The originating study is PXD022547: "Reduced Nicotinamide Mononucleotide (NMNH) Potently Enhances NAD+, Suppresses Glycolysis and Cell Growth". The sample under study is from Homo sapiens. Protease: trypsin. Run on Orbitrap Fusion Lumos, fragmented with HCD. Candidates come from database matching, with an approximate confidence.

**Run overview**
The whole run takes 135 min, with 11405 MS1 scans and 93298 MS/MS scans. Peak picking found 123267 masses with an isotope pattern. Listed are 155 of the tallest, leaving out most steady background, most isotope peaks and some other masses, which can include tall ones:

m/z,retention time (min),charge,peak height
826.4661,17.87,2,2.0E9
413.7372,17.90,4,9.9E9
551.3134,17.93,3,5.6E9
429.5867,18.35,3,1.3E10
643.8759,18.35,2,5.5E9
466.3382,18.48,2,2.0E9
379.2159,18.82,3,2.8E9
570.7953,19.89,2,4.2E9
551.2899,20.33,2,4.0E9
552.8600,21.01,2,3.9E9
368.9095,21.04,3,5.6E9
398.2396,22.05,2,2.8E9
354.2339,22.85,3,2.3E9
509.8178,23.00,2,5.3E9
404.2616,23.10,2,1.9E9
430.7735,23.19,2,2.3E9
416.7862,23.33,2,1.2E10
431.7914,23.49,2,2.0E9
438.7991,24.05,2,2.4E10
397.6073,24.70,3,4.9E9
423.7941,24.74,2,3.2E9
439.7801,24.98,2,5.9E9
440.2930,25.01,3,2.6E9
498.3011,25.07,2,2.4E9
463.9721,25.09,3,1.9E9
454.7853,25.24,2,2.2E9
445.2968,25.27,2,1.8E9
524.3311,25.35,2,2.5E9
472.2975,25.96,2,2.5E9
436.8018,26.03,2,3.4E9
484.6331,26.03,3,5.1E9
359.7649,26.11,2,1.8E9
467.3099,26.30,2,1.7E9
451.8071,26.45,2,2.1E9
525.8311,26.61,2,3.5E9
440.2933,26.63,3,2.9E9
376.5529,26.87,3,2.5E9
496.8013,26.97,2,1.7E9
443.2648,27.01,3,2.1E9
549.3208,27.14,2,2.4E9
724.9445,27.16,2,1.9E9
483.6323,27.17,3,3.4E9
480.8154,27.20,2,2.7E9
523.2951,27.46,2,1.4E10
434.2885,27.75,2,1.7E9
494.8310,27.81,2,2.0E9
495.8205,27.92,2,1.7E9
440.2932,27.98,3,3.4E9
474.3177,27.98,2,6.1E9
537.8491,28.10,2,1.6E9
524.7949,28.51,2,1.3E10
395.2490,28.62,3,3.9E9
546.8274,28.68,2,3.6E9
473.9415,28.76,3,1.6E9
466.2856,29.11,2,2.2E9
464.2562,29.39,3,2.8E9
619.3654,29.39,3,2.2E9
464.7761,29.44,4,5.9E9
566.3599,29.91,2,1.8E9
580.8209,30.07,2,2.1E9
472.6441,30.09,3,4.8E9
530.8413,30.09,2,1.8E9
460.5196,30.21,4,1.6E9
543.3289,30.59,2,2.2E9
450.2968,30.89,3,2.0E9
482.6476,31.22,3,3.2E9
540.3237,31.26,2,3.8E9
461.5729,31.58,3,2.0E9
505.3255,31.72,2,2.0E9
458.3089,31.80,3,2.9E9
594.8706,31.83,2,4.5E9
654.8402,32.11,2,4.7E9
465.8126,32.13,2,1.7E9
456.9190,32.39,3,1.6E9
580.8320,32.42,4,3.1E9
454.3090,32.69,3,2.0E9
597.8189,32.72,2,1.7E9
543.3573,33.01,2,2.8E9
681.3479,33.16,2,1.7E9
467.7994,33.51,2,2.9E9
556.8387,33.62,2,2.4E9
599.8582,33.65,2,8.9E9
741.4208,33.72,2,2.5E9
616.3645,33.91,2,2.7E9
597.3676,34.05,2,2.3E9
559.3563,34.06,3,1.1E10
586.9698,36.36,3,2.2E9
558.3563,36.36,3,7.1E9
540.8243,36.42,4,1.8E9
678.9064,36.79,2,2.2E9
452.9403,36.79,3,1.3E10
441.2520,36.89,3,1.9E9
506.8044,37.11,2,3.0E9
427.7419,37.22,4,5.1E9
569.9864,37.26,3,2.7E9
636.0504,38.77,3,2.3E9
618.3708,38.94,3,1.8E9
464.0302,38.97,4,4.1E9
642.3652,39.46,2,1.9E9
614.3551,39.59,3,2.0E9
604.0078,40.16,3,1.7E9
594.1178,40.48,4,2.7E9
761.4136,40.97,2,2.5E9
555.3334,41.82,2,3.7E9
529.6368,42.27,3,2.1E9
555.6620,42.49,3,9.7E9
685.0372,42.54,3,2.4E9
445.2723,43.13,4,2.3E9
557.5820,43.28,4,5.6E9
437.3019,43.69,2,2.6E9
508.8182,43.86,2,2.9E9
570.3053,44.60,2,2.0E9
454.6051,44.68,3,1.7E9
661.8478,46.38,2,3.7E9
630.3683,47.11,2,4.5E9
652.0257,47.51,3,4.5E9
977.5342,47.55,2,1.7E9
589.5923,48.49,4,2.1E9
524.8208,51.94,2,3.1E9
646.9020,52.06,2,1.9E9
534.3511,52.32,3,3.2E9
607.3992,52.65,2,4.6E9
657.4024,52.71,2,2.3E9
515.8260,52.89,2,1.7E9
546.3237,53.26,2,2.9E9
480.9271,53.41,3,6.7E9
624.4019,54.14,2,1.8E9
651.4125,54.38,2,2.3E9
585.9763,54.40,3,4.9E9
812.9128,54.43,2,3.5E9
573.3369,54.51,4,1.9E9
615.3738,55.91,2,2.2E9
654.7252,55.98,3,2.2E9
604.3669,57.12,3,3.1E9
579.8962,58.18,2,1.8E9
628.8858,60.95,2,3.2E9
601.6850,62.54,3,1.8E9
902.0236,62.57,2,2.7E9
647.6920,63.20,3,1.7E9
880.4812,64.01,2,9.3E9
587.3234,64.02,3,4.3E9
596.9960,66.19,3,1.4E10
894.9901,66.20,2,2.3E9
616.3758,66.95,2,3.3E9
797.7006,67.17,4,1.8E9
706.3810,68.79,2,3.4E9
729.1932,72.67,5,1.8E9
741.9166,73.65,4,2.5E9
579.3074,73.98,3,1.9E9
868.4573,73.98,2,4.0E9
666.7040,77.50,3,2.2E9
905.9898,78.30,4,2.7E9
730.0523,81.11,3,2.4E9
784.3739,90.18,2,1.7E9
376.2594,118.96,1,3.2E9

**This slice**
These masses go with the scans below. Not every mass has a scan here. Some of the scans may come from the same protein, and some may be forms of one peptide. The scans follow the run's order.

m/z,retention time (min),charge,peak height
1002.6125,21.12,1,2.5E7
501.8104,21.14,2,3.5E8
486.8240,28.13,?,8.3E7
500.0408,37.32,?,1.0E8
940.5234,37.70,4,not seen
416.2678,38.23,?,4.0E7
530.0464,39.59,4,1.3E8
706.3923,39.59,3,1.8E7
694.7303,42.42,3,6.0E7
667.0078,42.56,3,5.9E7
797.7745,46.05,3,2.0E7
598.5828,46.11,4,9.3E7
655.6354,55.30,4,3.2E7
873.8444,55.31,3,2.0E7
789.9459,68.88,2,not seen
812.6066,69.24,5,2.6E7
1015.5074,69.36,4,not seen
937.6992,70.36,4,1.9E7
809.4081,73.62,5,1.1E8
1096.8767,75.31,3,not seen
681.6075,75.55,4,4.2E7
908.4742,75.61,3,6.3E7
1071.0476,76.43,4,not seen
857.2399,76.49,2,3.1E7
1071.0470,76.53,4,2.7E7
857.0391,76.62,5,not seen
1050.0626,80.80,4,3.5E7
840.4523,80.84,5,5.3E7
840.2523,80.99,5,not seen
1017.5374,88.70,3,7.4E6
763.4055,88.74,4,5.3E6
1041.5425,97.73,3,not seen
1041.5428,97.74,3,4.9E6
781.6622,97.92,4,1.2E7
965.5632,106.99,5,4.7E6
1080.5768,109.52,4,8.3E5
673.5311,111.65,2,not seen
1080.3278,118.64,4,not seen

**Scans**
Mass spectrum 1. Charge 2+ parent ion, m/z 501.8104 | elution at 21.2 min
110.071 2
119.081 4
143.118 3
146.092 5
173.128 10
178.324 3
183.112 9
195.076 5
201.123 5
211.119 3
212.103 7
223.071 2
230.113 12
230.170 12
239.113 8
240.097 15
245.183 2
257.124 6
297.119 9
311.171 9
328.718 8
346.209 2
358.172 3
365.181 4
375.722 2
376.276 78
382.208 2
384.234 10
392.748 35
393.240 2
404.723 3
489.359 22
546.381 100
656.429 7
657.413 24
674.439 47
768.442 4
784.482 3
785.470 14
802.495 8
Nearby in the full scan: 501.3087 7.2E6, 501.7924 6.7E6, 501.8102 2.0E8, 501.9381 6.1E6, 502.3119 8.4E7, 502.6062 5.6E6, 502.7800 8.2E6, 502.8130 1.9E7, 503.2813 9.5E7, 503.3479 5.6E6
Assignment: VTQQGLK[TMT6plex]
Estimated confidence: near certain
Not ruled out: nothing close
Protein: Fatty acid synthase (FASN, P49327)
Peak identities: 546.381 y3+, 376.276 y1+, 674.439 y4+, 657.413 y4-NH3+, 489.359 y2+, 785.470 y5-NH3+, 230.113 internal TQ, 230.170 whole tag, 173.128 a2+, 311.171 b3-H2O+, 183.112 b2-H2O+, 802.495 y5+, 656.429 y4-H2O+, 212.103 internal TQ-H2O, 257.124 internal QQ, 201.123 b2+, 358.172 internal TQQ, 393.240 y5-NH3++

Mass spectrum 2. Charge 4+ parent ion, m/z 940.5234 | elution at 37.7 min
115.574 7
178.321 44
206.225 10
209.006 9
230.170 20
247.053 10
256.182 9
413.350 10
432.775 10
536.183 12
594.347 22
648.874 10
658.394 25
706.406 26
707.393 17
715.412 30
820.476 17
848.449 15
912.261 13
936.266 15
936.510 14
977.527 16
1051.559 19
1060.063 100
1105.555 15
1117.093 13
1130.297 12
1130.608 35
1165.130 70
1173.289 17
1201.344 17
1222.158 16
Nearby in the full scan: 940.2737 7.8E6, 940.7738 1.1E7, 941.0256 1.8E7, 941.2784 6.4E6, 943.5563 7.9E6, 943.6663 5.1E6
Assignment: none found

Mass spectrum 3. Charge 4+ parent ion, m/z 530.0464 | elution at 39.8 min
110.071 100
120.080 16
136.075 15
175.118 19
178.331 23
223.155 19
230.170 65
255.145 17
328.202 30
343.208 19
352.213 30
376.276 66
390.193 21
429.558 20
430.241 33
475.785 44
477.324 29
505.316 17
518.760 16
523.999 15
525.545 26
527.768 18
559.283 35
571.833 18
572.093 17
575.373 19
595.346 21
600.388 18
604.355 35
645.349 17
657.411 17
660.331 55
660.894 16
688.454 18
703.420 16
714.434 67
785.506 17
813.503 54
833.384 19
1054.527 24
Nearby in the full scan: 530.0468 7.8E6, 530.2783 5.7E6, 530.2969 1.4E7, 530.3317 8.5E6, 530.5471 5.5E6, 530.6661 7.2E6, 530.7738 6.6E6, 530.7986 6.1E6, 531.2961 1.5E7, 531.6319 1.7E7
Assignment: [TMT6plex]-VTVAGGVHISGLHTESAPR
Estimated confidence: near certain
Not ruled out: nothing close
Protein: Fatty acid synthase (FASN, P49327)
Peak identities: 110.071 imm(H), 714.434 b6+, 230.170 whole tag, 660.331 y6+, 813.503 b7+, 475.785 b8++, 559.283 y5+, 604.355 b11++, 430.241 y4+, 525.545 parent-H2O++++, 1054.527 y10+, 595.346 b11-H2O++, 390.193 y7-H2O++, 175.118 y1+, 343.208 y3+, 527.768 y10++, 600.388 b4+, 657.411 b5+, 785.506 a7+, 255.145 y2-NH3+, 660.894 b12++, 518.760 y10-H2O++

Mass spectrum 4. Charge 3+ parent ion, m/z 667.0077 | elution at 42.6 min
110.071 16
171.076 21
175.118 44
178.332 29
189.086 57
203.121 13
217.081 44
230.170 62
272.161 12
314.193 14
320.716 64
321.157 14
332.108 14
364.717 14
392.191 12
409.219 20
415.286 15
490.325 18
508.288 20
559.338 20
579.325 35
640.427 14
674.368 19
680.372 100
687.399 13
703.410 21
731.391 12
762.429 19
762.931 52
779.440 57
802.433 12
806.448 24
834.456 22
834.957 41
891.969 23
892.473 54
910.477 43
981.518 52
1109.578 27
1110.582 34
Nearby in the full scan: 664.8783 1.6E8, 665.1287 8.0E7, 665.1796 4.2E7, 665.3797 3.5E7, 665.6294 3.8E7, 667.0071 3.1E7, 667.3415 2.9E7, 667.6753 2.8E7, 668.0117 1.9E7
Assignment: SEDGSGK[TMT6plex]GAAMVTAVAYR
Estimated confidence: near certain
Not ruled out: nothing close
Protein: Hexokinase-2 (HK2, P52789)
Peak identities: 680.372 y6+, 230.170 whole tag, 189.086 a2+, 779.440 y7+, 892.473 y8-H2O+, 981.518 y9+, 175.118 y1+, 217.081 b2+, 910.477 y8+, 834.957 y15++ M+1, 579.325 y5+, 1110.582 y11+ M+1, 1109.578 y11+, 891.969 y16++, 834.456 y15++, 409.219 y3+, 508.288 y4+, 559.338 internal GSGK[TMT6plex], 762.429 y13++, 415.286 internal GK[TMT6plex], 321.157 y2-NH3+, 332.108 b3+, 392.191 y3-NH3+, 272.161 internal VTA

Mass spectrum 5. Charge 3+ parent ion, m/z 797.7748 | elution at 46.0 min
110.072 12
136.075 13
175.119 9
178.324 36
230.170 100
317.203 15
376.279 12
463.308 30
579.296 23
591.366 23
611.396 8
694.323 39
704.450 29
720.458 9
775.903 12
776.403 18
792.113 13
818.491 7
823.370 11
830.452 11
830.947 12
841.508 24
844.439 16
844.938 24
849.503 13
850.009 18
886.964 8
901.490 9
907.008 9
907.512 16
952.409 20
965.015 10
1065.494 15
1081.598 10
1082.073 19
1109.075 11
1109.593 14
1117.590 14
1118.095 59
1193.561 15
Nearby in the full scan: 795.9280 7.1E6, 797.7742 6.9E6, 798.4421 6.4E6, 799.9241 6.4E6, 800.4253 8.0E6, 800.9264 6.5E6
Assignment: [TMT6plex]-SFDDEEIQK[TMT6plex]HLQSK[TMT6plex]
Estimated confidence: near certain
Not ruled out: nothing close
Protein: A-kinase anchor protein 8 (AKAP8, O43823)
Peak identities: 230.170 whole tag, 694.323 b4+, 463.308 y2+, 704.450 y4+, 844.938 b10++ M+1, 841.508 y5+, 579.296 b3+, 591.366 y3+, 952.409 b6+, 850.009 y10++ M+1, 776.403 b9++ M+1, 844.439 b10++, 907.512 y11++ M+1, 1193.561 b8+, 317.203 b1+, 1065.494 b7+, 849.503 y10++, 376.279 y1+, 110.072 imm(H), 775.903 b9++, 823.370 b5+, 965.015 b12++, 907.008 y11++, 720.458 y8++

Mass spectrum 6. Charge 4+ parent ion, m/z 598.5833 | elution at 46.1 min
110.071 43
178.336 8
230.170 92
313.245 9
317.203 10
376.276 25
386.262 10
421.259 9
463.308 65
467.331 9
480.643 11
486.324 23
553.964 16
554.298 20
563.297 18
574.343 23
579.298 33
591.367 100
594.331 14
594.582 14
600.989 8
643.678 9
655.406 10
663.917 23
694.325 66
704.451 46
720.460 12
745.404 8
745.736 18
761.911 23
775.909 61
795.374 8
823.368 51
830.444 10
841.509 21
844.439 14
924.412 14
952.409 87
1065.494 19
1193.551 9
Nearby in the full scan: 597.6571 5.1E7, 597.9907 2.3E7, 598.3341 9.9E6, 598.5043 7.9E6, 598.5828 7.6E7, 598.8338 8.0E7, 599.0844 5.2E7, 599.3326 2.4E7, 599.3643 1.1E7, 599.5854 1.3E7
The same neutral mass as scan 5, in a different charge state and at about the same time. Recurring here: scan 5's b9++, b10++, y1+, y2+, y3+, y4+, y5+ and y8++.
Assignment: [TMT6plex]-SFDDEEIQK[TMT6plex]HLQSK[TMT6plex]
Estimated confidence: near certain
Not ruled out: nothing close
Protein: A-kinase anchor protein 8 (AKAP8, O43823)
Peak identities: 591.367 y3+, 230.170 whole tag, 952.409 b6+, 694.325 b4+, 463.308 y2+, 775.909 b9++, 823.368 b5+, 704.451 y4+, 110.071 imm(H), 579.298 b3+, 376.276 y1+, 574.343 y3-NH3+, 663.917 y7++, 486.324 internal QK[TMT6plex], 841.509 y5+, 1065.494 b7+, 563.297 b10+++, 844.439 b10++, 924.412 a6+, 594.331 parent-NH3++++, 594.582 parent-NH3++++ M+1, 720.460 y8++, 480.643 y8+++, 655.406 y7-NH3++, 317.203 b1+, 421.259 y5++, 1193.551 b8+, 643.678 b12+++, 795.374 a5+, 600.989 b11+++

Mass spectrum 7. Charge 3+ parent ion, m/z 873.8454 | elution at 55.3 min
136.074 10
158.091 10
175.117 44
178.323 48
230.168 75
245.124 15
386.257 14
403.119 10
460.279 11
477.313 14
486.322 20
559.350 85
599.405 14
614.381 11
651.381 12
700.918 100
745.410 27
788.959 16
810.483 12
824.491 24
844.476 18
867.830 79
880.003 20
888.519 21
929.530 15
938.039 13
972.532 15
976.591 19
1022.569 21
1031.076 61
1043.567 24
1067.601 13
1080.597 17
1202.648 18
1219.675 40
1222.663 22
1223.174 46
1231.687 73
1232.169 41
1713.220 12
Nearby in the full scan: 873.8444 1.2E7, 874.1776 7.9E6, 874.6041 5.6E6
Assignment: QK[TMT6plex]LYTLQDK[TMT6plex]AQVADVVVSR
Estimated confidence: near certain
Not ruled out: nothing close
Protein: Fatty acid synthase (FASN, P49327)
Peak identities: 700.918 y11++, 559.350 y5+, 867.830 parent-H2O+++, 230.168 whole tag, 1031.076 b14++, 1223.174 b18++, 175.117 y1+, 1219.675 b8+, 745.410 y7+, 824.491 b10++, 1043.567 y10+, 888.519 b11++, 1022.569 b14-NH3++, 486.322 b2+, 880.003 b11-NH3++, 976.591 b6+, 1202.648 b8-NH3+, 844.476 y8+, 1080.597 b15++, 788.959 b9++, 972.532 y9+, 929.530 y15++, 245.124 y2-NH3+, 599.405 b3+, 938.039 b12++, 1067.601 y17++, 460.279 y4+, 158.091 y1-NH3+, 136.074 imm(Y)

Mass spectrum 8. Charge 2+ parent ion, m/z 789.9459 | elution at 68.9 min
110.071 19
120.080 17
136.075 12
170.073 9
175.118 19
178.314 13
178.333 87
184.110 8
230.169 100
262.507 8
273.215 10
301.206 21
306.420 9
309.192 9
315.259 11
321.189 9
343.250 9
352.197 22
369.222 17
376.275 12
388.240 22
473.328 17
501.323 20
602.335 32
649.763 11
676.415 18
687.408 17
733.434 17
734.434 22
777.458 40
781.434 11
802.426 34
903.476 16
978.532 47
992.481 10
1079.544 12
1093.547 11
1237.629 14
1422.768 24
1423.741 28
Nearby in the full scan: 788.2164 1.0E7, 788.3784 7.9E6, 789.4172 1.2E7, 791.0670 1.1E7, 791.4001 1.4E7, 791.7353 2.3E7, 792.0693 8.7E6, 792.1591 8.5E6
Assignment: [TMT6plex]-ASIWDTPPLPPR
Estimated confidence: near certain
Not ruled out: nothing close
Protein: Phosphatidylinositol 4-phosphate 3-kinase C2 domain-containing subunit beta (PIK3C2B, O00750)
Peak identities: 230.169 whole tag, 777.458 y7+, 802.426 b5+, 352.197 y3-NH3+, 388.240 b2+, 301.206 b1+, 501.323 b3+, 175.118 y1+, 676.415 y6+, 473.328 a3+, 687.408 b4+, 369.222 y3+, 903.476 b6+, 781.434 parent-NH3++, 273.215 a1+

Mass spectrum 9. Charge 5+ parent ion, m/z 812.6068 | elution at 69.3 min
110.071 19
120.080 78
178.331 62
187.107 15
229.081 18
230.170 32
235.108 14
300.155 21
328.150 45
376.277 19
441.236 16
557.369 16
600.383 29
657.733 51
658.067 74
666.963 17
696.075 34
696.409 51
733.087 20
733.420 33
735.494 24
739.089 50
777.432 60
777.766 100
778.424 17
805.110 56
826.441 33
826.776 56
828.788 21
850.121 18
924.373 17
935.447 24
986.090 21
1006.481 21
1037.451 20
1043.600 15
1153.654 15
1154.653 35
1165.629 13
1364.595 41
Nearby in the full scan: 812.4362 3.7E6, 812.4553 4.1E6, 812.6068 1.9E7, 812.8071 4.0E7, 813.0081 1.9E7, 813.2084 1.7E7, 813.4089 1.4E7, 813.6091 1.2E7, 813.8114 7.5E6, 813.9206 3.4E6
Assignment: [Acetyl]-ADVLDLHEAGGEDFAM[Oxidation]DEDGDESIHK[TMT6plex]LK[TMT6plex]EK[TMT6plex]
Estimated confidence: near certain
Not ruled out: nothing close
Protein: Isoform 2 of RNA-binding protein 8A (RBM8A, Q9Y5S9-2) (or a close relative)
Peak identities: 777.766 y14+++ M+1, 120.080 imm(F), 658.067 y11+++ M+1, 777.432 y14+++, 826.776 y15+++ M+1, 696.409 y12+++ M+1, 657.733 y11+++, 739.089 y13+++, 328.150 b3+, 1364.595 b13+, 696.075 y12+++, 826.441 y15+++, 230.170 whole tag, 600.383 y9+++, 735.494 y6++, 935.447 b8+, 986.090 y11++, 300.155 a3+, 1006.481 b9+, 110.071 imm(H), 376.277 y1+, 850.121 y16+++, 229.081 b2+, 666.963 y5++, 557.369 y8+++, 441.236 b4+, 1043.600 y12++

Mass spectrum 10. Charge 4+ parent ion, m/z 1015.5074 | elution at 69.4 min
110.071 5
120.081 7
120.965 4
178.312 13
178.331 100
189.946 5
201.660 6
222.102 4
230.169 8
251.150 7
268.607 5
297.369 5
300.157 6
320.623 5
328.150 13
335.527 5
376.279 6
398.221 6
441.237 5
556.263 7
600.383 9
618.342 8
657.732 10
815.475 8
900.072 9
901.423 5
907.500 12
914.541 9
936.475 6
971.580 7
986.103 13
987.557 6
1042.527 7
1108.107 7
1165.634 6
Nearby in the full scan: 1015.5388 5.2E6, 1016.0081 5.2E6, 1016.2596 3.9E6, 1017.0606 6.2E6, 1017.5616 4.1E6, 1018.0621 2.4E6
Same neutral mass as scan 9, in a different charge state and at about the same time. Shared peaks include scan 9's b3+, b4+, y1+, y9+++, y11++ and y11+++.
Assignment: [Acetyl]-ADVLDLHEAGGEDFAM[Oxidation]DEDGDESIHK[TMT6plex]LK[TMT6plex]EK[TMT6plex]
Estimated confidence: toss-up
Not ruled out: nothing close
Protein: Isoform 2 of RNA-binding protein 8A (RBM8A, Q9Y5S9-2) (or a close relative), if the peptide is right
Peak identities: 986.103 y11++, 328.150 b3+, 657.732 y11+++, 900.072 y9++, 600.383 y9+++, 230.169 whole tag, 556.263 b5+, 120.081 imm(F), 1165.634 y14++, 376.279 y1+, 300.157 a3+, 441.237 b4+, 110.071 imm(H)

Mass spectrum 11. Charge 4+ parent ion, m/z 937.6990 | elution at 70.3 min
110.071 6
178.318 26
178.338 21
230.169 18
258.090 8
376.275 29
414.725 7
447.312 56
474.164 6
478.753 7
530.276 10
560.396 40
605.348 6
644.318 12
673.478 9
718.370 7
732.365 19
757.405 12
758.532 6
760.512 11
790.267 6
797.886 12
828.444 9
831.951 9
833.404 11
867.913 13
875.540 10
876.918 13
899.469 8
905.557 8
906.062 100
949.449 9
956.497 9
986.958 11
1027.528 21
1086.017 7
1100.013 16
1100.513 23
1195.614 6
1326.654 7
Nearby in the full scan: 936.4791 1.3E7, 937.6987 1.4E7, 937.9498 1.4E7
Assignment: [TMT6plex]-ANDGGLAAGAPAMHMASYGPEPC[Carbamidomethyl]TDNSDSLIAK[TMT6plex]
Estimated confidence: near certain
Not ruled out: nothing close
Protein: A-kinase anchor protein 8 (AKAP8, O43823)
Peak identities: 447.312 y2+, 560.396 y3+, 376.275 y1+, 1100.513 b21++ M+1, 1027.528 b10+, 732.365 b14++, 230.169 whole tag, 1100.013 b21++, 867.913 b17-H2O++, 876.918 b17++, 644.318 b5+, 757.405 b6+, 797.886 b15++, 833.404 b16++, 986.958 b19++, 760.512 y5+, 530.276 b3+, 875.540 y6+, 956.497 b9+, 949.449 b18-H2O++, 828.444 b7+, 673.478 y4+, 899.469 b8+, 258.090 internal PC[Carbamidomethyl], 1326.654 b13+, 474.164 internal PC[Carbamidomethyl]TD, 110.071 imm(H), 1195.614 b12+

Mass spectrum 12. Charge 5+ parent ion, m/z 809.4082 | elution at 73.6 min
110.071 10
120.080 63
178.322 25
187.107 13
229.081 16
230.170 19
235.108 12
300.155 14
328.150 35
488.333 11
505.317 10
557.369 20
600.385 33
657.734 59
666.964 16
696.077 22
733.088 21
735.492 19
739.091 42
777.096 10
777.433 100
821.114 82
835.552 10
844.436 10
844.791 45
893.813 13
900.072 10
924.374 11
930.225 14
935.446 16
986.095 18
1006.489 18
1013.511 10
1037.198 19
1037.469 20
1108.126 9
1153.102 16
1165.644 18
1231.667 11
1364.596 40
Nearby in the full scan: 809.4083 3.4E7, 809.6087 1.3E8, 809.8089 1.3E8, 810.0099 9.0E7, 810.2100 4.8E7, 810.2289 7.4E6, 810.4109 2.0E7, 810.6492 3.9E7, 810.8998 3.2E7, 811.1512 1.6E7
Relative to scan 9, the neutral mass is about 15.99 Da lighter. Recurring here: scan 9's y6++, y8+++, y9+++, y11++, y11+++, y12+++, y13+++ and y14+++. Shifted by that mass, divided by the ion's charge: that scan's y15+++ to 821.114, y16+++ to 844.791.
Assignment: [Acetyl]-ADVLDLHEAGGEDFAMDEDGDESIHK[TMT6plex]LK[TMT6plex]EK[TMT6plex]
Estimated confidence: near certain
Not ruled out: nothing close
Protein: Isoform 2 of RNA-binding protein 8A (RBM8A, Q9Y5S9-2) (or a close relative)
Peak identities: 777.433 y14+++, 821.114 y15+++, 120.080 imm(F), 657.734 y11+++, 844.791 y16+++, 739.091 y13+++, 1364.596 b13+, 328.150 b3+, 600.385 y9+++, 696.077 y12+++, 557.369 y8+++, 230.170 whole tag, 735.492 y6++, 1006.489 b9+, 986.095 y11++, 1165.644 y14++, 666.964 y5++, 229.081 b2+, 935.446 b8+, 300.155 a3+, 893.813 y17+++, 488.333 y4++, 835.552 y8++, 110.071 imm(H), 505.317 y2+, 900.072 y9++, 1108.126 y13++

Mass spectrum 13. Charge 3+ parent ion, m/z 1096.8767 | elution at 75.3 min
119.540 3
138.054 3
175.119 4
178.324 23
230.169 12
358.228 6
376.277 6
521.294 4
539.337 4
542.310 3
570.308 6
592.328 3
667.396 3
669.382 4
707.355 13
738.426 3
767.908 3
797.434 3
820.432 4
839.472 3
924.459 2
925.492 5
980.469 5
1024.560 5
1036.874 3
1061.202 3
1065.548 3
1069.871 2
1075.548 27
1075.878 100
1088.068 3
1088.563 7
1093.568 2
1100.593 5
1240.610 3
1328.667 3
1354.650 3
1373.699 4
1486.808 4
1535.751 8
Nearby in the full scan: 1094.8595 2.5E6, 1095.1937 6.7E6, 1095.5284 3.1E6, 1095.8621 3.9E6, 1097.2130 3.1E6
Assignment: [TMT6plex]-GGPEVQQVPAGERPLWFIC[Carbamidomethyl]SGM[Oxidation]GTQWR
Estimated confidence: very likely
Not ruled out: nothing close
Protein: Fatty acid synthase (FASN, P49327)
Peak identities: 1075.878 parent-CH4SO+++ M+1, 1075.548 parent-CH4SO+++, 230.169 whole tag, 570.308 b4+, 1024.560 b8+, 925.492 b7+, 669.382 b5+, 175.119 y1+, 767.908 b13++, 797.434 b6+, 542.310 a4+

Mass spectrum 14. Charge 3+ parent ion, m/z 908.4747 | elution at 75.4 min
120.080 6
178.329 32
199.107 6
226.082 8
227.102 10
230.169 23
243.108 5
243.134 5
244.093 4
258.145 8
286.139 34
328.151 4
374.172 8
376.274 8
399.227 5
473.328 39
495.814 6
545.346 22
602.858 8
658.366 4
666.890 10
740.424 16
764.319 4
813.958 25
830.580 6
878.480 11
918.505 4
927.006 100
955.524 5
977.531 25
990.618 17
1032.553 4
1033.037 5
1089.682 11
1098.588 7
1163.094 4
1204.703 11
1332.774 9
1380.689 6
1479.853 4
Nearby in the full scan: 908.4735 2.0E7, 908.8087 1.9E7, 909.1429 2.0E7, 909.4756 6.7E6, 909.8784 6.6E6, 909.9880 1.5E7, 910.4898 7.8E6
Assignment: DGLLENQTPEFFQDVC[Carbamidomethyl]K[TMT6plex]PK[TMT6plex]
Estimated confidence: near certain
Not ruled out: nothing close
Protein: Fatty acid synthase (FASN, P49327)
Peak identities: 927.006 y11++, 473.328 y2+, 286.139 b3+, 813.958 y9++, 977.531 y12++, 230.169 whole tag, 545.346 y5++, 990.618 y4+, 740.424 y8++, 878.480 y10++, 1204.703 y6+, 1089.682 y5+, 227.102 internal PE, 666.890 y7++, 1332.774 y7+, 602.858 y6++, 376.274 y1+, 258.145 a3+, 374.172 internal PEF, 226.082 internal EN-H2O, 1098.588 y14++, 199.107 internal TP, 495.814 y4++, 830.580 y3+, 120.080 imm(F), 399.227 b4+, 1033.037 y13-NH3++, 243.134 internal LE, 243.108 internal NQ, 1479.853 y8+, 1163.094 y15++, 1032.553 y13-H2O++, 244.093 internal EN, 328.151 internal TPE

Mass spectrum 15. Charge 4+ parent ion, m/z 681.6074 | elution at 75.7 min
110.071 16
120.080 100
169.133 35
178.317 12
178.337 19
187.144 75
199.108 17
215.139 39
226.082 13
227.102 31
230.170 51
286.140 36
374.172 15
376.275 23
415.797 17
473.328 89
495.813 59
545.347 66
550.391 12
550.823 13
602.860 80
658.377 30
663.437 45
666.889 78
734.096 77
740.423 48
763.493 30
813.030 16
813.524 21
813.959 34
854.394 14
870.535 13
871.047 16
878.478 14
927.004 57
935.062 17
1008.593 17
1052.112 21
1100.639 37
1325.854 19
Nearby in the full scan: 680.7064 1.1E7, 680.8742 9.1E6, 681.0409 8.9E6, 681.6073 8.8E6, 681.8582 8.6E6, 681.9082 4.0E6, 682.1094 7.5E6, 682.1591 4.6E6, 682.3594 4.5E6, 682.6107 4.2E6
Same neutral mass as scan 14, at another charge and at about the same time. Recurring here: that scan's y4++, y5++, y6++, y7++, y8++, y9++, y10++ and y11++.
Assignment: DGLLENQTPEFFQDVC[Carbamidomethyl]K[TMT6plex]PK[TMT6plex]
Estimated confidence: near certain
Not ruled out: nothing close
Protein: Fatty acid synthase (FASN, P49327)
Peak identities: 120.080 imm(F), 473.328 y2+, 602.860 y6++, 666.889 y7++, 545.347 y5++, 495.813 y4++, 927.004 y11++, 230.170 whole tag, 740.423 y8++, 286.140 b3+, 813.959 y9++, 227.102 internal PE, 658.377 y7-NH3++, 376.275 y1+, 199.108 internal TP, 415.797 y3++, 374.172 internal PEF, 878.478 y10++, 854.394 b8-NH3+

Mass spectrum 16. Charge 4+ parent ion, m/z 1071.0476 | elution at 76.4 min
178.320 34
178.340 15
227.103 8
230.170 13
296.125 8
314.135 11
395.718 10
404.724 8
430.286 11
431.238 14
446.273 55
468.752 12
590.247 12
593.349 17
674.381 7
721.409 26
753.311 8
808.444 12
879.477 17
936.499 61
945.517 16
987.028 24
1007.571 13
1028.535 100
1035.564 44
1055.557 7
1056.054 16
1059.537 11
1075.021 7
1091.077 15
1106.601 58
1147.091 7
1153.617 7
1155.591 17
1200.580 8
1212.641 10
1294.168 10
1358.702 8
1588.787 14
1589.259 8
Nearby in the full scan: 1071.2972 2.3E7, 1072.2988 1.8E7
Assignment: [TMT6plex]-SLYQSAGVAPESFEYIEAHGTGTK[TMT6plex]VGDPQELN[Deamidated]GITR
Estimated confidence: very likely
Not ruled out: nothing close
Protein: Fatty acid synthase (FASN, P49327)
Peak identities: 1028.535 y9+, 936.499 b7+, 1106.601 b9+, 446.273 y4+, 1035.564 b8+, 721.409 b4+, 987.028 y17++, 879.477 b6+, 1155.591 y20++, 593.349 b3+, 1056.054 y18++ M+1, 1091.077 y19++, 230.170 whole tag, 1007.571 a8+, 808.444 b5+, 590.247 internal PESFE, 430.286 b2+, 314.135 internal PES, 227.103 internal PE, 753.311 internal PESFEY, 296.125 internal PES-H2O, 1200.580 y11+, 1055.557 y18++, 1147.091 y20-NH3++, 674.381 y6+

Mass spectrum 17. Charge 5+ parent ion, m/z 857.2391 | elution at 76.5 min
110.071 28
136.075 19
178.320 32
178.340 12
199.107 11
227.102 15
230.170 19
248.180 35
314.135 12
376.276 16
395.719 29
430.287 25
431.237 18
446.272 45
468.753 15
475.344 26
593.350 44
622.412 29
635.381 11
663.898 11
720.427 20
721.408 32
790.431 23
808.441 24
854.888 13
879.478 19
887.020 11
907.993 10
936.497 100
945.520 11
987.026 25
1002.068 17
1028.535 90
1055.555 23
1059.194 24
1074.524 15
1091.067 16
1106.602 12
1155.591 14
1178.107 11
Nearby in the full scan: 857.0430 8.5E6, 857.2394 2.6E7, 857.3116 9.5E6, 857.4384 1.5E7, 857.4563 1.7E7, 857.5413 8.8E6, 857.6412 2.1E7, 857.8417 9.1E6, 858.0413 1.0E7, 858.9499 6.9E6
Assignment: [TMT6plex]-SLYQSAGVAPESFEYIEAHGTGTK[TMT6plex]VGDPQELN[Deamidated]GITR picked at isotope +1
Estimated confidence: very likely
Not ruled out: nothing close
Protein: Fatty acid synthase (FASN, P49327)
Peak identities: 936.497 b7+, 1028.535 y9+, 446.272 y4+, 593.350 b3+, 721.408 b4+, 110.071 imm(H), 430.287 b2+, 987.026 y17++, 1059.194 y27+++, 808.441 b5+, 1055.555 y18++, 790.431 b5-H2O+, 230.170 whole tag, 879.478 b6+, 136.075 imm(Y), 1091.067 y19++, 227.102 internal PE, 1155.591 y20++, 314.135 internal PES, 1106.602 b9+, 199.107 internal PE-CO, 907.993 y15++

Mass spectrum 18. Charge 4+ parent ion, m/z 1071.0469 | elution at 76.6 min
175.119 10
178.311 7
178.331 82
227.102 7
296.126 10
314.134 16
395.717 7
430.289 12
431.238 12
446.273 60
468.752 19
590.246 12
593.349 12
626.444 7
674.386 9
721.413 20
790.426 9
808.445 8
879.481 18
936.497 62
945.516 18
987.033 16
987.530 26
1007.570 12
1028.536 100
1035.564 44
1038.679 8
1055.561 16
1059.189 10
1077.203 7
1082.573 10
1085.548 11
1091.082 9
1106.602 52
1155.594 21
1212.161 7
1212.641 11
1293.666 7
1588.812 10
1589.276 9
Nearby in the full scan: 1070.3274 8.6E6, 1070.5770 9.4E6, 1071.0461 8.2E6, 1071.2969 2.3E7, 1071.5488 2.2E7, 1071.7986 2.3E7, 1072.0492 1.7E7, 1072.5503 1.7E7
The same precursor as scan 16 and at about the same time. Shared peaks include scan 16's b9+, y4+, y6+, y9+, y17++, y18++, y19++ and y20++.
Assignment: [TMT6plex]-SLYQSAGVAPESFEYIEAHGTGTK[TMT6plex]VGDPQELN[Deamidated]GITR
Estimated confidence: near certain
Not ruled out: nothing close
Protein: Fatty acid synthase (FASN, P49327)
Peak identities: 1028.536 y9+, 936.497 b7+, 446.273 y4+, 1106.602 b9+, 1035.564 b8+, 987.530 y17++ M+1, 1155.594 y20++, 721.413 b4+, 879.481 b6+, 1055.561 y18++, 987.033 y17++, 314.134 internal PES, 430.289 b2+, 593.349 b3+, 1007.570 a8+, 590.246 internal PESFE, 296.126 internal PES-H2O, 1082.573 y19-NH3++, 175.119 y1+, 1059.189 y27+++, 790.426 b5-H2O+, 674.386 y6+, 1091.082 y19++, 808.445 b5+, 227.102 internal PE, 1212.161 y21++, 1293.666 y22++

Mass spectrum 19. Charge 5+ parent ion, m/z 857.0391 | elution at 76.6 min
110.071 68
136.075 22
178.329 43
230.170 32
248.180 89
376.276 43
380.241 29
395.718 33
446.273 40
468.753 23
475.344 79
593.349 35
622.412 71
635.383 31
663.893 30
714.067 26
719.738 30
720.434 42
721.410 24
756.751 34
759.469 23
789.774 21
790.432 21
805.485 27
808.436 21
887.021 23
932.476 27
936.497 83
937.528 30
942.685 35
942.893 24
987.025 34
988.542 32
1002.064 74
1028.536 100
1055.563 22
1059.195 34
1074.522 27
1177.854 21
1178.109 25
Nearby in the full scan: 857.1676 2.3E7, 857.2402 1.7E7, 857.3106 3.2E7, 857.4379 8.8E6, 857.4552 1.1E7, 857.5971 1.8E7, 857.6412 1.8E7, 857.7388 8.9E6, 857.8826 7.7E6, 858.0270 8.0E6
Same neutral mass as scan 18, in a different charge state and at about the same time. Shared peaks include scan 18's b4+, b5+, b7+, y4+, y9+, y17++, y18++ and y27+++.
Assignment: [TMT6plex]-SLYQSAGVAPESFEYIEAHGTGTK[TMT6plex]VGDPQELN[Deamidated]GITR
Estimated confidence: very likely
Not ruled out: nothing close
Protein: Fatty acid synthase (FASN, P49327)
Peak identities: 1028.536 y9+, 936.497 b7+, 110.071 imm(H), 446.273 y4+, 593.349 b3+, 987.025 y17++, 1059.195 y27+++, 230.170 whole tag, 721.410 b4+, 1055.563 y18++, 136.075 imm(Y), 808.436 b5+, 790.432 b5-H2O+

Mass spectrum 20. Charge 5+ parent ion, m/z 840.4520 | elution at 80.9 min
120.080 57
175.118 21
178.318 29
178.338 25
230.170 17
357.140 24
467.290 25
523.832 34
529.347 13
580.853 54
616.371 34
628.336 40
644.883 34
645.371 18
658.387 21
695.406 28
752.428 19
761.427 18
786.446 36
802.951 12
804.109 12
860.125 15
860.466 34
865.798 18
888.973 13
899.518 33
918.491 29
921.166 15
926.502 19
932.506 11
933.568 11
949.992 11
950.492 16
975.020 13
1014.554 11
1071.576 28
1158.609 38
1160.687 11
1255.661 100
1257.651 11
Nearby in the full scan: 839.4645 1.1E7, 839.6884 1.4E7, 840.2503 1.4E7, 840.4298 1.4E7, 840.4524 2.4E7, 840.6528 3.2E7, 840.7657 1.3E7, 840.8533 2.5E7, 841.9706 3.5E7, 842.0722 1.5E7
Assignment: [TMT6plex]-RVYATILNAGTNTDGFK[TMT6plex]EQGVTFPSGDIQEQLIR picked at isotope +1
Estimated confidence: near certain
Not ruled out: nothing close
Protein: Fatty acid synthase (FASN, P49327)
Peak identities: 1255.661 y11+, 120.080 imm(F), 580.853 b8++, 628.336 y11++, 1158.609 y10+, 786.446 y6+, 644.883 b10++, 616.371 b9++, 860.466 b14++, 523.832 b7++, 695.406 b11++, 1071.576 y9+, 467.290 b6++, 357.140 internal PSGD, 175.118 y1+, 658.387 y5+, 752.428 b12++, 865.798 b20+++, 230.170 whole tag, 950.492 y17-H2O++ M+1, 888.973 b15++, 529.347 y4+, 804.109 b18+++, 802.951 b13++, 1160.687 b8+, 933.568 b6+, 1014.554 y8+, 949.992 y17-H2O++, 932.506 b22+++

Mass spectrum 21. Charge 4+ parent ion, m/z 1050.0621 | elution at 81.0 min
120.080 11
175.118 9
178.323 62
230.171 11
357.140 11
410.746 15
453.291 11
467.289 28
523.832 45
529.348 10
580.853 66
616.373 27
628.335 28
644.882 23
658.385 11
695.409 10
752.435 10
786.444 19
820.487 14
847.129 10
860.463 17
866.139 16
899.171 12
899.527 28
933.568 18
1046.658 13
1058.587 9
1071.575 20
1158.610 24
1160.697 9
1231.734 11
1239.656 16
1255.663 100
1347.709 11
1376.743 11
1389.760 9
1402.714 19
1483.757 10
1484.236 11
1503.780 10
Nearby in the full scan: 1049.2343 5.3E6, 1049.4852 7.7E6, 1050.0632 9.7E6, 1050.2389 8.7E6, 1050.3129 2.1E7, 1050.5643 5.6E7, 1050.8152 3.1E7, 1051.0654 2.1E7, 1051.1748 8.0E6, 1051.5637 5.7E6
Assignment: [TMT6plex]-RVYATILNAGTNTDGFK[TMT6plex]EQGVTFPSGDIQEQLIR
Estimated confidence: near certain
Not ruled out: nothing close
Protein: Fatty acid synthase (FASN, P49327)
Peak identities: 1255.663 y11+, 580.853 b8++, 523.832 b7++, 467.289 b6++, 899.527 y7+, 628.335 y11++, 616.373 b9++, 1158.610 y10+, 644.882 b10++, 1071.575 y9+, 1402.714 y12+, 786.444 y6+, 933.568 b6+, 860.463 b14++, 1239.656 y20++, 410.746 b5++, 820.487 b5+, 1046.658 b7+, 357.140 internal PSGD, 120.080 imm(F), 230.171 whole tag, 658.385 y5+, 1231.734 b9+, 1503.780 y13+, 529.348 y4+, 752.435 b12++, 1483.757 y25++, 695.409 b11++, 1389.760 b22-NH3++, 1160.697 b8+, 175.118 y1+

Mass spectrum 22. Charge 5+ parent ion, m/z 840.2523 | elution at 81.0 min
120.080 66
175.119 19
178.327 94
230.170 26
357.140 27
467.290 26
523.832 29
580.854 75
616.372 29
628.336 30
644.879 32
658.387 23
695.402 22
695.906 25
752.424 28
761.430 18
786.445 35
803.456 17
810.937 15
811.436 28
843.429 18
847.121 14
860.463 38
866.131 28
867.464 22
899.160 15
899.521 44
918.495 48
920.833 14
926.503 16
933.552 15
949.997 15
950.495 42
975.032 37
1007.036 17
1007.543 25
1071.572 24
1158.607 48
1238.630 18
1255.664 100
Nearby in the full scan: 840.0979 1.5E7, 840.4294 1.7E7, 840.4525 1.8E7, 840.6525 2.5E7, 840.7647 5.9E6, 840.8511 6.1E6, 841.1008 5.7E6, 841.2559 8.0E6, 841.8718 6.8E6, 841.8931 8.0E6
Same neutral mass as scan 21, in a different charge state and at about the same time. Shared peaks include that scan's y1+, y5+, y6+, y7+, y9+, y10+, y11+ and y11++.
Assignment: [TMT6plex]-RVYATILNAGTNTDGFK[TMT6plex]EQGVTFPSGDIQEQLIR
Estimated confidence: very likely
Not ruled out: nothing close
Protein: Fatty acid synthase (FASN, P49327)
Peak identities: 1255.664 y11+, 580.854 b8++, 120.080 imm(F), 1158.607 y10+, 899.521 y7+, 860.463 b14++, 786.445 y6+, 644.879 b10++, 628.336 y11++, 616.372 b9++, 523.832 b7++, 752.424 b12++, 357.140 internal PSGD, 230.170 whole tag, 467.290 b6++, 695.906 b11++ M+1, 1071.572 y9+, 658.387 y5+, 695.402 b11++, 175.119 y1+, 1238.630 y11-NH3+, 803.456 b5-NH3+, 949.997 y17-H2O++

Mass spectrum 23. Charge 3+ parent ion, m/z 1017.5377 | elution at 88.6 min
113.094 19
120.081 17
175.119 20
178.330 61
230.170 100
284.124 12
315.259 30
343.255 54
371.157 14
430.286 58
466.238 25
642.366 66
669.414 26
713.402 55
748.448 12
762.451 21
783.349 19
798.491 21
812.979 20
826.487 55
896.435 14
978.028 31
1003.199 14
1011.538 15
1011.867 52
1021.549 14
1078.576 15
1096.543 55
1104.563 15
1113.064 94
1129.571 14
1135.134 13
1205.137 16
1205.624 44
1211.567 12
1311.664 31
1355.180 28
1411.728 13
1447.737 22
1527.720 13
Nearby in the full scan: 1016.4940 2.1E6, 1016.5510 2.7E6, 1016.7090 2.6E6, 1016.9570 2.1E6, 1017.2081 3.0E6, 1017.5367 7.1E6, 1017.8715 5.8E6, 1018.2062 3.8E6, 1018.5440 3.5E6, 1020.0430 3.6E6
Assignment: [TMT6plex]-LSPDAIPGK[TMT6plex]WTSQDSLLGMEFSGR
Estimated confidence: near certain
Not ruled out: nothing close
Protein: Fatty acid synthase (FASN, P49327)
Peak identities: 230.170 whole tag, 1113.064 y18++, 642.366 b4+, 430.286 b2+, 1096.543 y10+, 713.402 b5+, 826.487 b6+, 343.255 b1+, 1011.867 parent-NH3+++, 978.028 b14++, 315.259 a1+, 669.414 b9++, 466.238 y4+, 762.451 b10++, 798.491 a6+, 812.979 b11++, 175.119 y1+, 783.349 y7+, 120.081 imm(F), 1205.137 y20++, 1104.563 y18-NH3++, 1011.538 parent-H2O+++, 896.435 y8+, 371.157 internal SPDA, 1021.549 b15++, 1527.720 y14+, 284.124 internal PDA, 1211.567 y11+

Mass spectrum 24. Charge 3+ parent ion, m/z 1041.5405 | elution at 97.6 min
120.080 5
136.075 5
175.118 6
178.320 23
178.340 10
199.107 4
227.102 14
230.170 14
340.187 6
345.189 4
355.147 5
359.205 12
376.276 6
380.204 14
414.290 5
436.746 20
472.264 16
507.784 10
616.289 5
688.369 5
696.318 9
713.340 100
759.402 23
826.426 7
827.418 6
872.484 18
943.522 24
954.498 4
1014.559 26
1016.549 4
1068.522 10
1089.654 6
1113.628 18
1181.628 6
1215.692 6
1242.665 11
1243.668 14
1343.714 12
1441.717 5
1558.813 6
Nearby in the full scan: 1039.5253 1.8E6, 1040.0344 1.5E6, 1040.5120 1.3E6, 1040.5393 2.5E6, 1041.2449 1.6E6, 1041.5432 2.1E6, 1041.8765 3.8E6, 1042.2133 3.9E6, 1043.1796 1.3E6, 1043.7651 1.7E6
Assignment: [TMT6plex]-AIC[Carbamidomethyl]NALAAVETPEITSALNQLPPC[Carbamidomethyl]PSR
Estimated confidence: near certain
Not ruled out: nothing close
Protein: Phosphatidylinositol 4-phosphate 3-kinase C2 domain-containing subunit beta (PIK3C2B, O00750)
Peak identities: 713.340 y6+, 1014.559 b8+, 943.522 b7+, 759.402 b5+, 872.484 b6+, 1113.628 b9+, 227.102 internal PE, 230.170 whole tag, 1243.668 b10+ M+1, 359.205 y3+, 1343.714 b11+, 1242.665 b10+, 1068.522 y9+, 696.318 y6-NH3+, 826.426 y7+, 1181.628 y10+, 340.187 internal PEI, 175.118 y1+, 616.289 y5+, 688.369 b4+, 414.290 b2+, 954.498 y8+, 199.107 internal TP

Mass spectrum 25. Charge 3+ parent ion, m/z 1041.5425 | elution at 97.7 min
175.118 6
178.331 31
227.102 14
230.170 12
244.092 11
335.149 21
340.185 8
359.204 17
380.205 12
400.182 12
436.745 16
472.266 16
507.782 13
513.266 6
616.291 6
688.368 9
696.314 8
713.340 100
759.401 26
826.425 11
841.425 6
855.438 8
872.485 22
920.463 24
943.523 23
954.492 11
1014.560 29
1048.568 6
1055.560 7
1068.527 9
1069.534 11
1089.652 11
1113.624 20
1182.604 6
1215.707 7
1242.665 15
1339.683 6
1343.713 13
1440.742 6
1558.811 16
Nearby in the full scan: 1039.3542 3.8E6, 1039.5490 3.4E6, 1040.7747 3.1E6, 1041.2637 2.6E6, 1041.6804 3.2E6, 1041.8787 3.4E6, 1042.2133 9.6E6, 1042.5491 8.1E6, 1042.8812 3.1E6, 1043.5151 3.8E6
The same precursor as scan 24 and at about the same time. Shared peaks include scan 24's b11+, y1+, y3+, y5+, y6+, y7+, y8+ and y9+.
Assignment: [TMT6plex]-AIC[Carbamidomethyl]NALAAVETPEITSALNQLPPC[Carbamidomethyl]PSR
Estimated confidence: near certain
Not ruled out: nothing close
Protein: Phosphatidylinositol 4-phosphate 3-kinase C2 domain-containing subunit beta (PIK3C2B, O00750)
Peak identities: 713.340 y6+, 1014.560 b8+, 759.401 b5+, 943.523 b7+, 872.485 b6+, 1113.624 b9+, 359.204 y3+, 1242.665 b10+, 227.102 internal PE, 1343.713 b11+, 230.170 whole tag, 954.492 y8+, 826.425 y7+, 1069.534 y9+ M+1, 688.368 b4+, 1068.527 y9+, 340.185 internal PEI, 696.314 y6-NH3+, 616.291 y5+, 1182.604 y22++, 1440.742 y13+, 1339.683 y12+, 175.118 y1+

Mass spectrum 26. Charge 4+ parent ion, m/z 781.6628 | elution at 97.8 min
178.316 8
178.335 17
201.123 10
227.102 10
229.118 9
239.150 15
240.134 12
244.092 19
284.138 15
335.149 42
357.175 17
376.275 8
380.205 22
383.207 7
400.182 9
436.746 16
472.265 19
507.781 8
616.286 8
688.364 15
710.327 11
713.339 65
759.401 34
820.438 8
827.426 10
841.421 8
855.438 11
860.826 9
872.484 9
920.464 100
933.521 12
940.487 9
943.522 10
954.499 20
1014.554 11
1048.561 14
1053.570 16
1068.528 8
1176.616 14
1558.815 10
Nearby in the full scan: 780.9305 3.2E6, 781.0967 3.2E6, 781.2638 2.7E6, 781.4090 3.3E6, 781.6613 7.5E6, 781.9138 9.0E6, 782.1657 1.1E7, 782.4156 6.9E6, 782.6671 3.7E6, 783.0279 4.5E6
Assignment: [TMT6plex]-AIC[Carbamidomethyl]NALAAVETPEITSALNQLPPC[Carbamidomethyl]PSR picked at isotope +1
Estimated confidence: very likely
Not ruled out: nothing close
Protein: Phosphatidylinositol 4-phosphate 3-kinase C2 domain-containing subunit beta (PIK3C2B, O00750)
Peak identities: 713.339 y6+, 759.401 b5+, 357.175 y6++, 688.364 b4+, 1014.554 b8+, 943.522 b7+, 872.484 b6+, 616.286 y5+, 1068.528 y9+

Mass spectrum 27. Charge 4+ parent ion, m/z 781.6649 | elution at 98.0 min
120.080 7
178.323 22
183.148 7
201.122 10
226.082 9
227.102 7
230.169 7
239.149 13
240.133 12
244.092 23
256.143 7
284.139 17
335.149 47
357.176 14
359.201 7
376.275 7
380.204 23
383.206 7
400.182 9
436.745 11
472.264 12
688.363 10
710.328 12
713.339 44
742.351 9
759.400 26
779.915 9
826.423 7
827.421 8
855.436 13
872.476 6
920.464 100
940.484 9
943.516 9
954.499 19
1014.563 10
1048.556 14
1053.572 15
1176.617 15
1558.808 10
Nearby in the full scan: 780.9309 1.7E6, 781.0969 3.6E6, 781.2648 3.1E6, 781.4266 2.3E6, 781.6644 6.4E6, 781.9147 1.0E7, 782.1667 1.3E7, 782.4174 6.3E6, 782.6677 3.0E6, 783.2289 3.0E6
Assignment: [TMT6plex]-AIC[Carbamidomethyl]NALAAVETPEITSALNQLPPC[Carbamidomethyl]PSR picked at isotope +1
Estimated confidence: very likely
Not ruled out: nothing close
Protein: Phosphatidylinositol 4-phosphate 3-kinase C2 domain-containing subunit beta (PIK3C2B, O00750)
Peak identities: 713.339 y6+, 759.400 b5+, 954.499 y8+, 357.176 y6++, 688.363 b4+, 1014.563 b8+, 943.516 b7+, 827.421 y7+ M+1, 230.169 whole tag, 826.423 y7+, 359.201 y3+, 872.476 b6+

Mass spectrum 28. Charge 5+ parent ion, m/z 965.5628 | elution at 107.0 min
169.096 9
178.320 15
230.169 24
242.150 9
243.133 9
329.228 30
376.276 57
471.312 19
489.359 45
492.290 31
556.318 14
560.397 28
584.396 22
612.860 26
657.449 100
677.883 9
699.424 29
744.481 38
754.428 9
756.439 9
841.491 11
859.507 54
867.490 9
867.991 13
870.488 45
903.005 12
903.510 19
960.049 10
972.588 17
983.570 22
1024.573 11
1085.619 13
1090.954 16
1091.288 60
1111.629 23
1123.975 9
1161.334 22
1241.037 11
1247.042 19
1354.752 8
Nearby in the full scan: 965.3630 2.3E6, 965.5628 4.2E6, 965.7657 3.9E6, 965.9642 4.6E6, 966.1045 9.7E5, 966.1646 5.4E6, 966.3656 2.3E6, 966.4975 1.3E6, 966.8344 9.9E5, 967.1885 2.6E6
Assignment: [TMT6plex]-LQLN[Deamidated]GNLQLELAQVLAQERPK[TMT6plex]LPEDPLLSGLLDSPALK[TMT6plex] picked at isotope +1
Estimated confidence: very likely
Not ruled out: nothing close
Protein: Fatty acid synthase (FASN, P49327)
Peak identities: 657.449 y4+, 1091.288 b25+++ M+1, 376.276 y1+, 859.507 y6+, 870.488 b6+, 489.359 y2+, 744.481 y5+, 329.228 y4++, 699.424 b4+, 560.397 y3+, 230.169 whole tag, 1111.629 b8+, 584.396 b3+, 983.570 b7+, 471.312 b2+, 972.588 y7+, 1090.954 b25+++, 841.491 y6-H2O+, 756.439 b5+, 169.096 internal PA, 242.150 internal QL, 243.133 internal LE

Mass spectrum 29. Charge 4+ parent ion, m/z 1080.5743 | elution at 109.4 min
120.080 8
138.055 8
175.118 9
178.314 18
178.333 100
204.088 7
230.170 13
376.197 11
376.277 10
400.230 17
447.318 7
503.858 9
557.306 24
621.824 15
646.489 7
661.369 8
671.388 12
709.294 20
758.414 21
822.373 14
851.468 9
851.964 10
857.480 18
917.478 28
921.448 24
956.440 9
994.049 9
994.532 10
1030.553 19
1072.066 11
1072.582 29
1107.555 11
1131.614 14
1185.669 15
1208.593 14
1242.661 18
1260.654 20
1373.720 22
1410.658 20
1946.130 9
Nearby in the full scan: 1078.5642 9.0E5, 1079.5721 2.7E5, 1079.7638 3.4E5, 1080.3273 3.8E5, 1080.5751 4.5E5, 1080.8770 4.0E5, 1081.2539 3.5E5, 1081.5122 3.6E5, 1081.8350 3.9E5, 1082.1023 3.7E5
Assignment: [TMT6plex]-RHEGLPGLAVQ[Deamidated]WGAIGDVGILVETMSTNDTIVSGTLPQR picked at isotope +1
Estimated confidence: long shot
Not ruled out: [TMT6plex]-RHEGLPGLAVQWGAIGDVGILVETMSTN[Deamidated]DTIVSGTLPQR picked at isotope +1 (long shot); [TMT6plex]-RHEGLPGLAVQWGAIGDVGILVETMSTNDTIVSGTLPQR picked at isotope +2 (long shot)
The extra dalton could be deamidation or an isotope peak.
Protein: Fatty acid synthase (FASN, P49327), if the peptide is right
Peak identities, taking the likeliest candidate: 1072.582 b19++, 917.478 y36++++, 758.414 y7+, 857.480 y8+, 400.230 y3+, 1185.669 b21++, 230.170 whole tag, 671.388 y6+, 1107.555 y21-H2O++, 851.964 b14++, 994.532 b17++, 175.118 y1+

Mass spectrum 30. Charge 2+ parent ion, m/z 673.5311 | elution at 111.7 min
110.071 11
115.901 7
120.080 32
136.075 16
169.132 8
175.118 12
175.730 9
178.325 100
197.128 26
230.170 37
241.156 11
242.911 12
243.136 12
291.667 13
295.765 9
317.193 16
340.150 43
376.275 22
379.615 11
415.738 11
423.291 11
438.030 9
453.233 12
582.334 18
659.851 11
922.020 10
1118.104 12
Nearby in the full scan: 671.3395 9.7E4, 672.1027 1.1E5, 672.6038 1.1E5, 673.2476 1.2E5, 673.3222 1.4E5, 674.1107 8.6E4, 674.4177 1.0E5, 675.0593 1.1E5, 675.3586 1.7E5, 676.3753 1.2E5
Assignment: unassigned

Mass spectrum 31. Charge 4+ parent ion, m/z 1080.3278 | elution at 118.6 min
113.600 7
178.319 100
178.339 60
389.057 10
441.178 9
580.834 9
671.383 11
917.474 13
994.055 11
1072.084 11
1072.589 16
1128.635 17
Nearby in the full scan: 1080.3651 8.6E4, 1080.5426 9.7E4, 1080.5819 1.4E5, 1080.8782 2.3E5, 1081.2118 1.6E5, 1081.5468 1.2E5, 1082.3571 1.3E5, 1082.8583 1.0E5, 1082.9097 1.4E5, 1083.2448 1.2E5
Assignment: [TMT6plex]-RHEGLPGLAVQWGAIGDVGILVETMSTNDTIVSGTLPQR picked at isotope +1
Estimated confidence: toss-up
Not ruled out: nothing close
Protein: Fatty acid synthase (FASN, P49327), if the peptide is right
Peak identities: 1128.635 b20++, 1072.589 b8-NH3+, 671.383 y6+, 994.055 b17++, 1072.084 b19++, 580.834 b9++

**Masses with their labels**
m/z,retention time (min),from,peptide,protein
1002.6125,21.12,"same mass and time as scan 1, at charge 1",VTQQGLK[TMT6plex],FASN
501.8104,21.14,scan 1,VTQQGLK[TMT6plex],FASN
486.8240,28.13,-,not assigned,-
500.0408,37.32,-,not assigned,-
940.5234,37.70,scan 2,not assigned,-
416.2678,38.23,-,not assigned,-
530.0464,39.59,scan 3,[TMT6plex]-VTVAGGVHISGLHTESAPR,FASN
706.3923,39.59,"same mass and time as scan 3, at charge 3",[TMT6plex]-VTVAGGVHISGLHTESAPR,FASN
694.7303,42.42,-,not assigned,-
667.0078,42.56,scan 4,SEDGSGK[TMT6plex]GAAMVTAVAYR,HK2
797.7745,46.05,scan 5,[TMT6plex]-SFDDEEIQK[TMT6plex]HLQSK[TMT6plex],AKAP8
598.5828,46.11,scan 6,[TMT6plex]-SFDDEEIQK[TMT6plex]HLQSK[TMT6plex],AKAP8
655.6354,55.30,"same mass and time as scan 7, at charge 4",QK[TMT6plex]LYTLQDK[TMT6plex]AQVADVVVSR,FASN
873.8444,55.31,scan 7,QK[TMT6plex]LYTLQDK[TMT6plex]AQVADVVVSR,FASN
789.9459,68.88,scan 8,[TMT6plex]-ASIWDTPPLPPR,PIK3C2B
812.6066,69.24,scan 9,[Acetyl]-ADVLDLHEAGGEDFAM[Oxidation]DEDGDESIHK[TMT6plex]LK[TMT6plex]EK[TMT6plex],RBM8A (or a close relative)
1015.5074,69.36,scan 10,[Acetyl]-ADVLDLHEAGGEDFAM[Oxidation]DEDGDESIHK[TMT6plex]LK[TMT6plex]EK[TMT6plex] (uncertain),"RBM8A (or a close relative), if the peptide is right"
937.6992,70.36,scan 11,[TMT6plex]-ANDGGLAAGAPAMHMASYGPEPC[Carbamidomethyl]TDNSDSLIAK[TMT6plex],AKAP8
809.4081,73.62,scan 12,[Acetyl]-ADVLDLHEAGGEDFAMDEDGDESIHK[TMT6plex]LK[TMT6plex]EK[TMT6plex],RBM8A (or a close relative)
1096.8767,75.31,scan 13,[TMT6plex]-GGPEVQQVPAGERPLWFIC[Carbamidomethyl]SGM[Oxidation]GTQWR,FASN
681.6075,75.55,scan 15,DGLLENQTPEFFQDVC[Carbamidomethyl]K[TMT6plex]PK[TMT6plex],FASN
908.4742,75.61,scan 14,DGLLENQTPEFFQDVC[Carbamidomethyl]K[TMT6plex]PK[TMT6plex],FASN
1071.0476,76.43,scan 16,[TMT6plex]-SLYQSAGVAPESFEYIEAHGTGTK[TMT6plex]VGDPQELN[Deamidated]GITR,FASN
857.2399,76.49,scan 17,[TMT6plex]-SLYQSAGVAPESFEYIEAHGTGTK[TMT6plex]VGDPQELN[Deamidated]GITR picked at isotope +1,FASN
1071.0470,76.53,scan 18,[TMT6plex]-SLYQSAGVAPESFEYIEAHGTGTK[TMT6plex]VGDPQELN[Deamidated]GITR,FASN
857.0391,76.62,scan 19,[TMT6plex]-SLYQSAGVAPESFEYIEAHGTGTK[TMT6plex]VGDPQELN[Deamidated]GITR,FASN
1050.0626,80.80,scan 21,[TMT6plex]-RVYATILNAGTNTDGFK[TMT6plex]EQGVTFPSGDIQEQLIR,FASN
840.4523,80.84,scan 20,[TMT6plex]-RVYATILNAGTNTDGFK[TMT6plex]EQGVTFPSGDIQEQLIR picked at isotope +1,FASN
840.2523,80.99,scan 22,[TMT6plex]-RVYATILNAGTNTDGFK[TMT6plex]EQGVTFPSGDIQEQLIR,FASN
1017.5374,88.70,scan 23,[TMT6plex]-LSPDAIPGK[TMT6plex]WTSQDSLLGMEFSGR,FASN
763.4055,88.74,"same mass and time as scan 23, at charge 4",[TMT6plex]-LSPDAIPGK[TMT6plex]WTSQDSLLGMEFSGR,FASN
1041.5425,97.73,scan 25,[TMT6plex]-AIC[Carbamidomethyl]NALAAVETPEITSALNQLPPC[Carbamidomethyl]PSR,PIK3C2B
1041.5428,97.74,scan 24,[TMT6plex]-AIC[Carbamidomethyl]NALAAVETPEITSALNQLPPC[Carbamidomethyl]PSR,PIK3C2B
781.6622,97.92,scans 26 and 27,[TMT6plex]-AIC[Carbamidomethyl]NALAAVETPEITSALNQLPPC[Carbamidomethyl]PSR picked at isotope +1,PIK3C2B
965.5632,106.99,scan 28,[TMT6plex]-LQLN[Deamidated]GNLQLELAQVLAQERPK[TMT6plex]LPEDPLLSGLLDSPALK[TMT6plex] picked at isotope +1,FASN
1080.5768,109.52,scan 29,[TMT6plex]-RHEGLPGLAVQ[Deamidated]WGAIGDVGILVETMSTNDTIVSGTLPQR picked at isotope +1 (only a guess),"FASN, if the peptide is right"
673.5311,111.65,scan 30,not assigned,-
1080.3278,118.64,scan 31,[TMT6plex]-RHEGLPGLAVQWGAIGDVGILVETMSTNDTIVSGTLPQR picked at isotope +1 (uncertain),"FASN, if the peptide is right"

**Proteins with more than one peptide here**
- Scans 1, 3, 7, 13, 14, 15, 16, 17, 18, 19, 20, 21, 22, 23 and 28: 9 peptides of Fatty acid synthase (FASN, P49327). These scans cover residues 241-310, 478-504, 1064-1082, 1086-1104, 1152-1158, 1188-1225, 1583-1606 and 1977-1995 of its 2511 residues. Scans 29 and 31 may belong here too.
- Scans 5, 6 and 11: 2 peptides of A-kinase anchor protein 8 (AKAP8, O43823). These scans cover residues 63-95 and 399-412 of its 692 residues.
- Scans 8, 24, 25, 26 and 27: 2 peptides of Phosphatidylinositol 4-phosphate 3-kinase C2 domain-containing subunit beta (PIK3C2B, O00750). These scans cover residues 163-174 and 538-564 of its 1634 residues.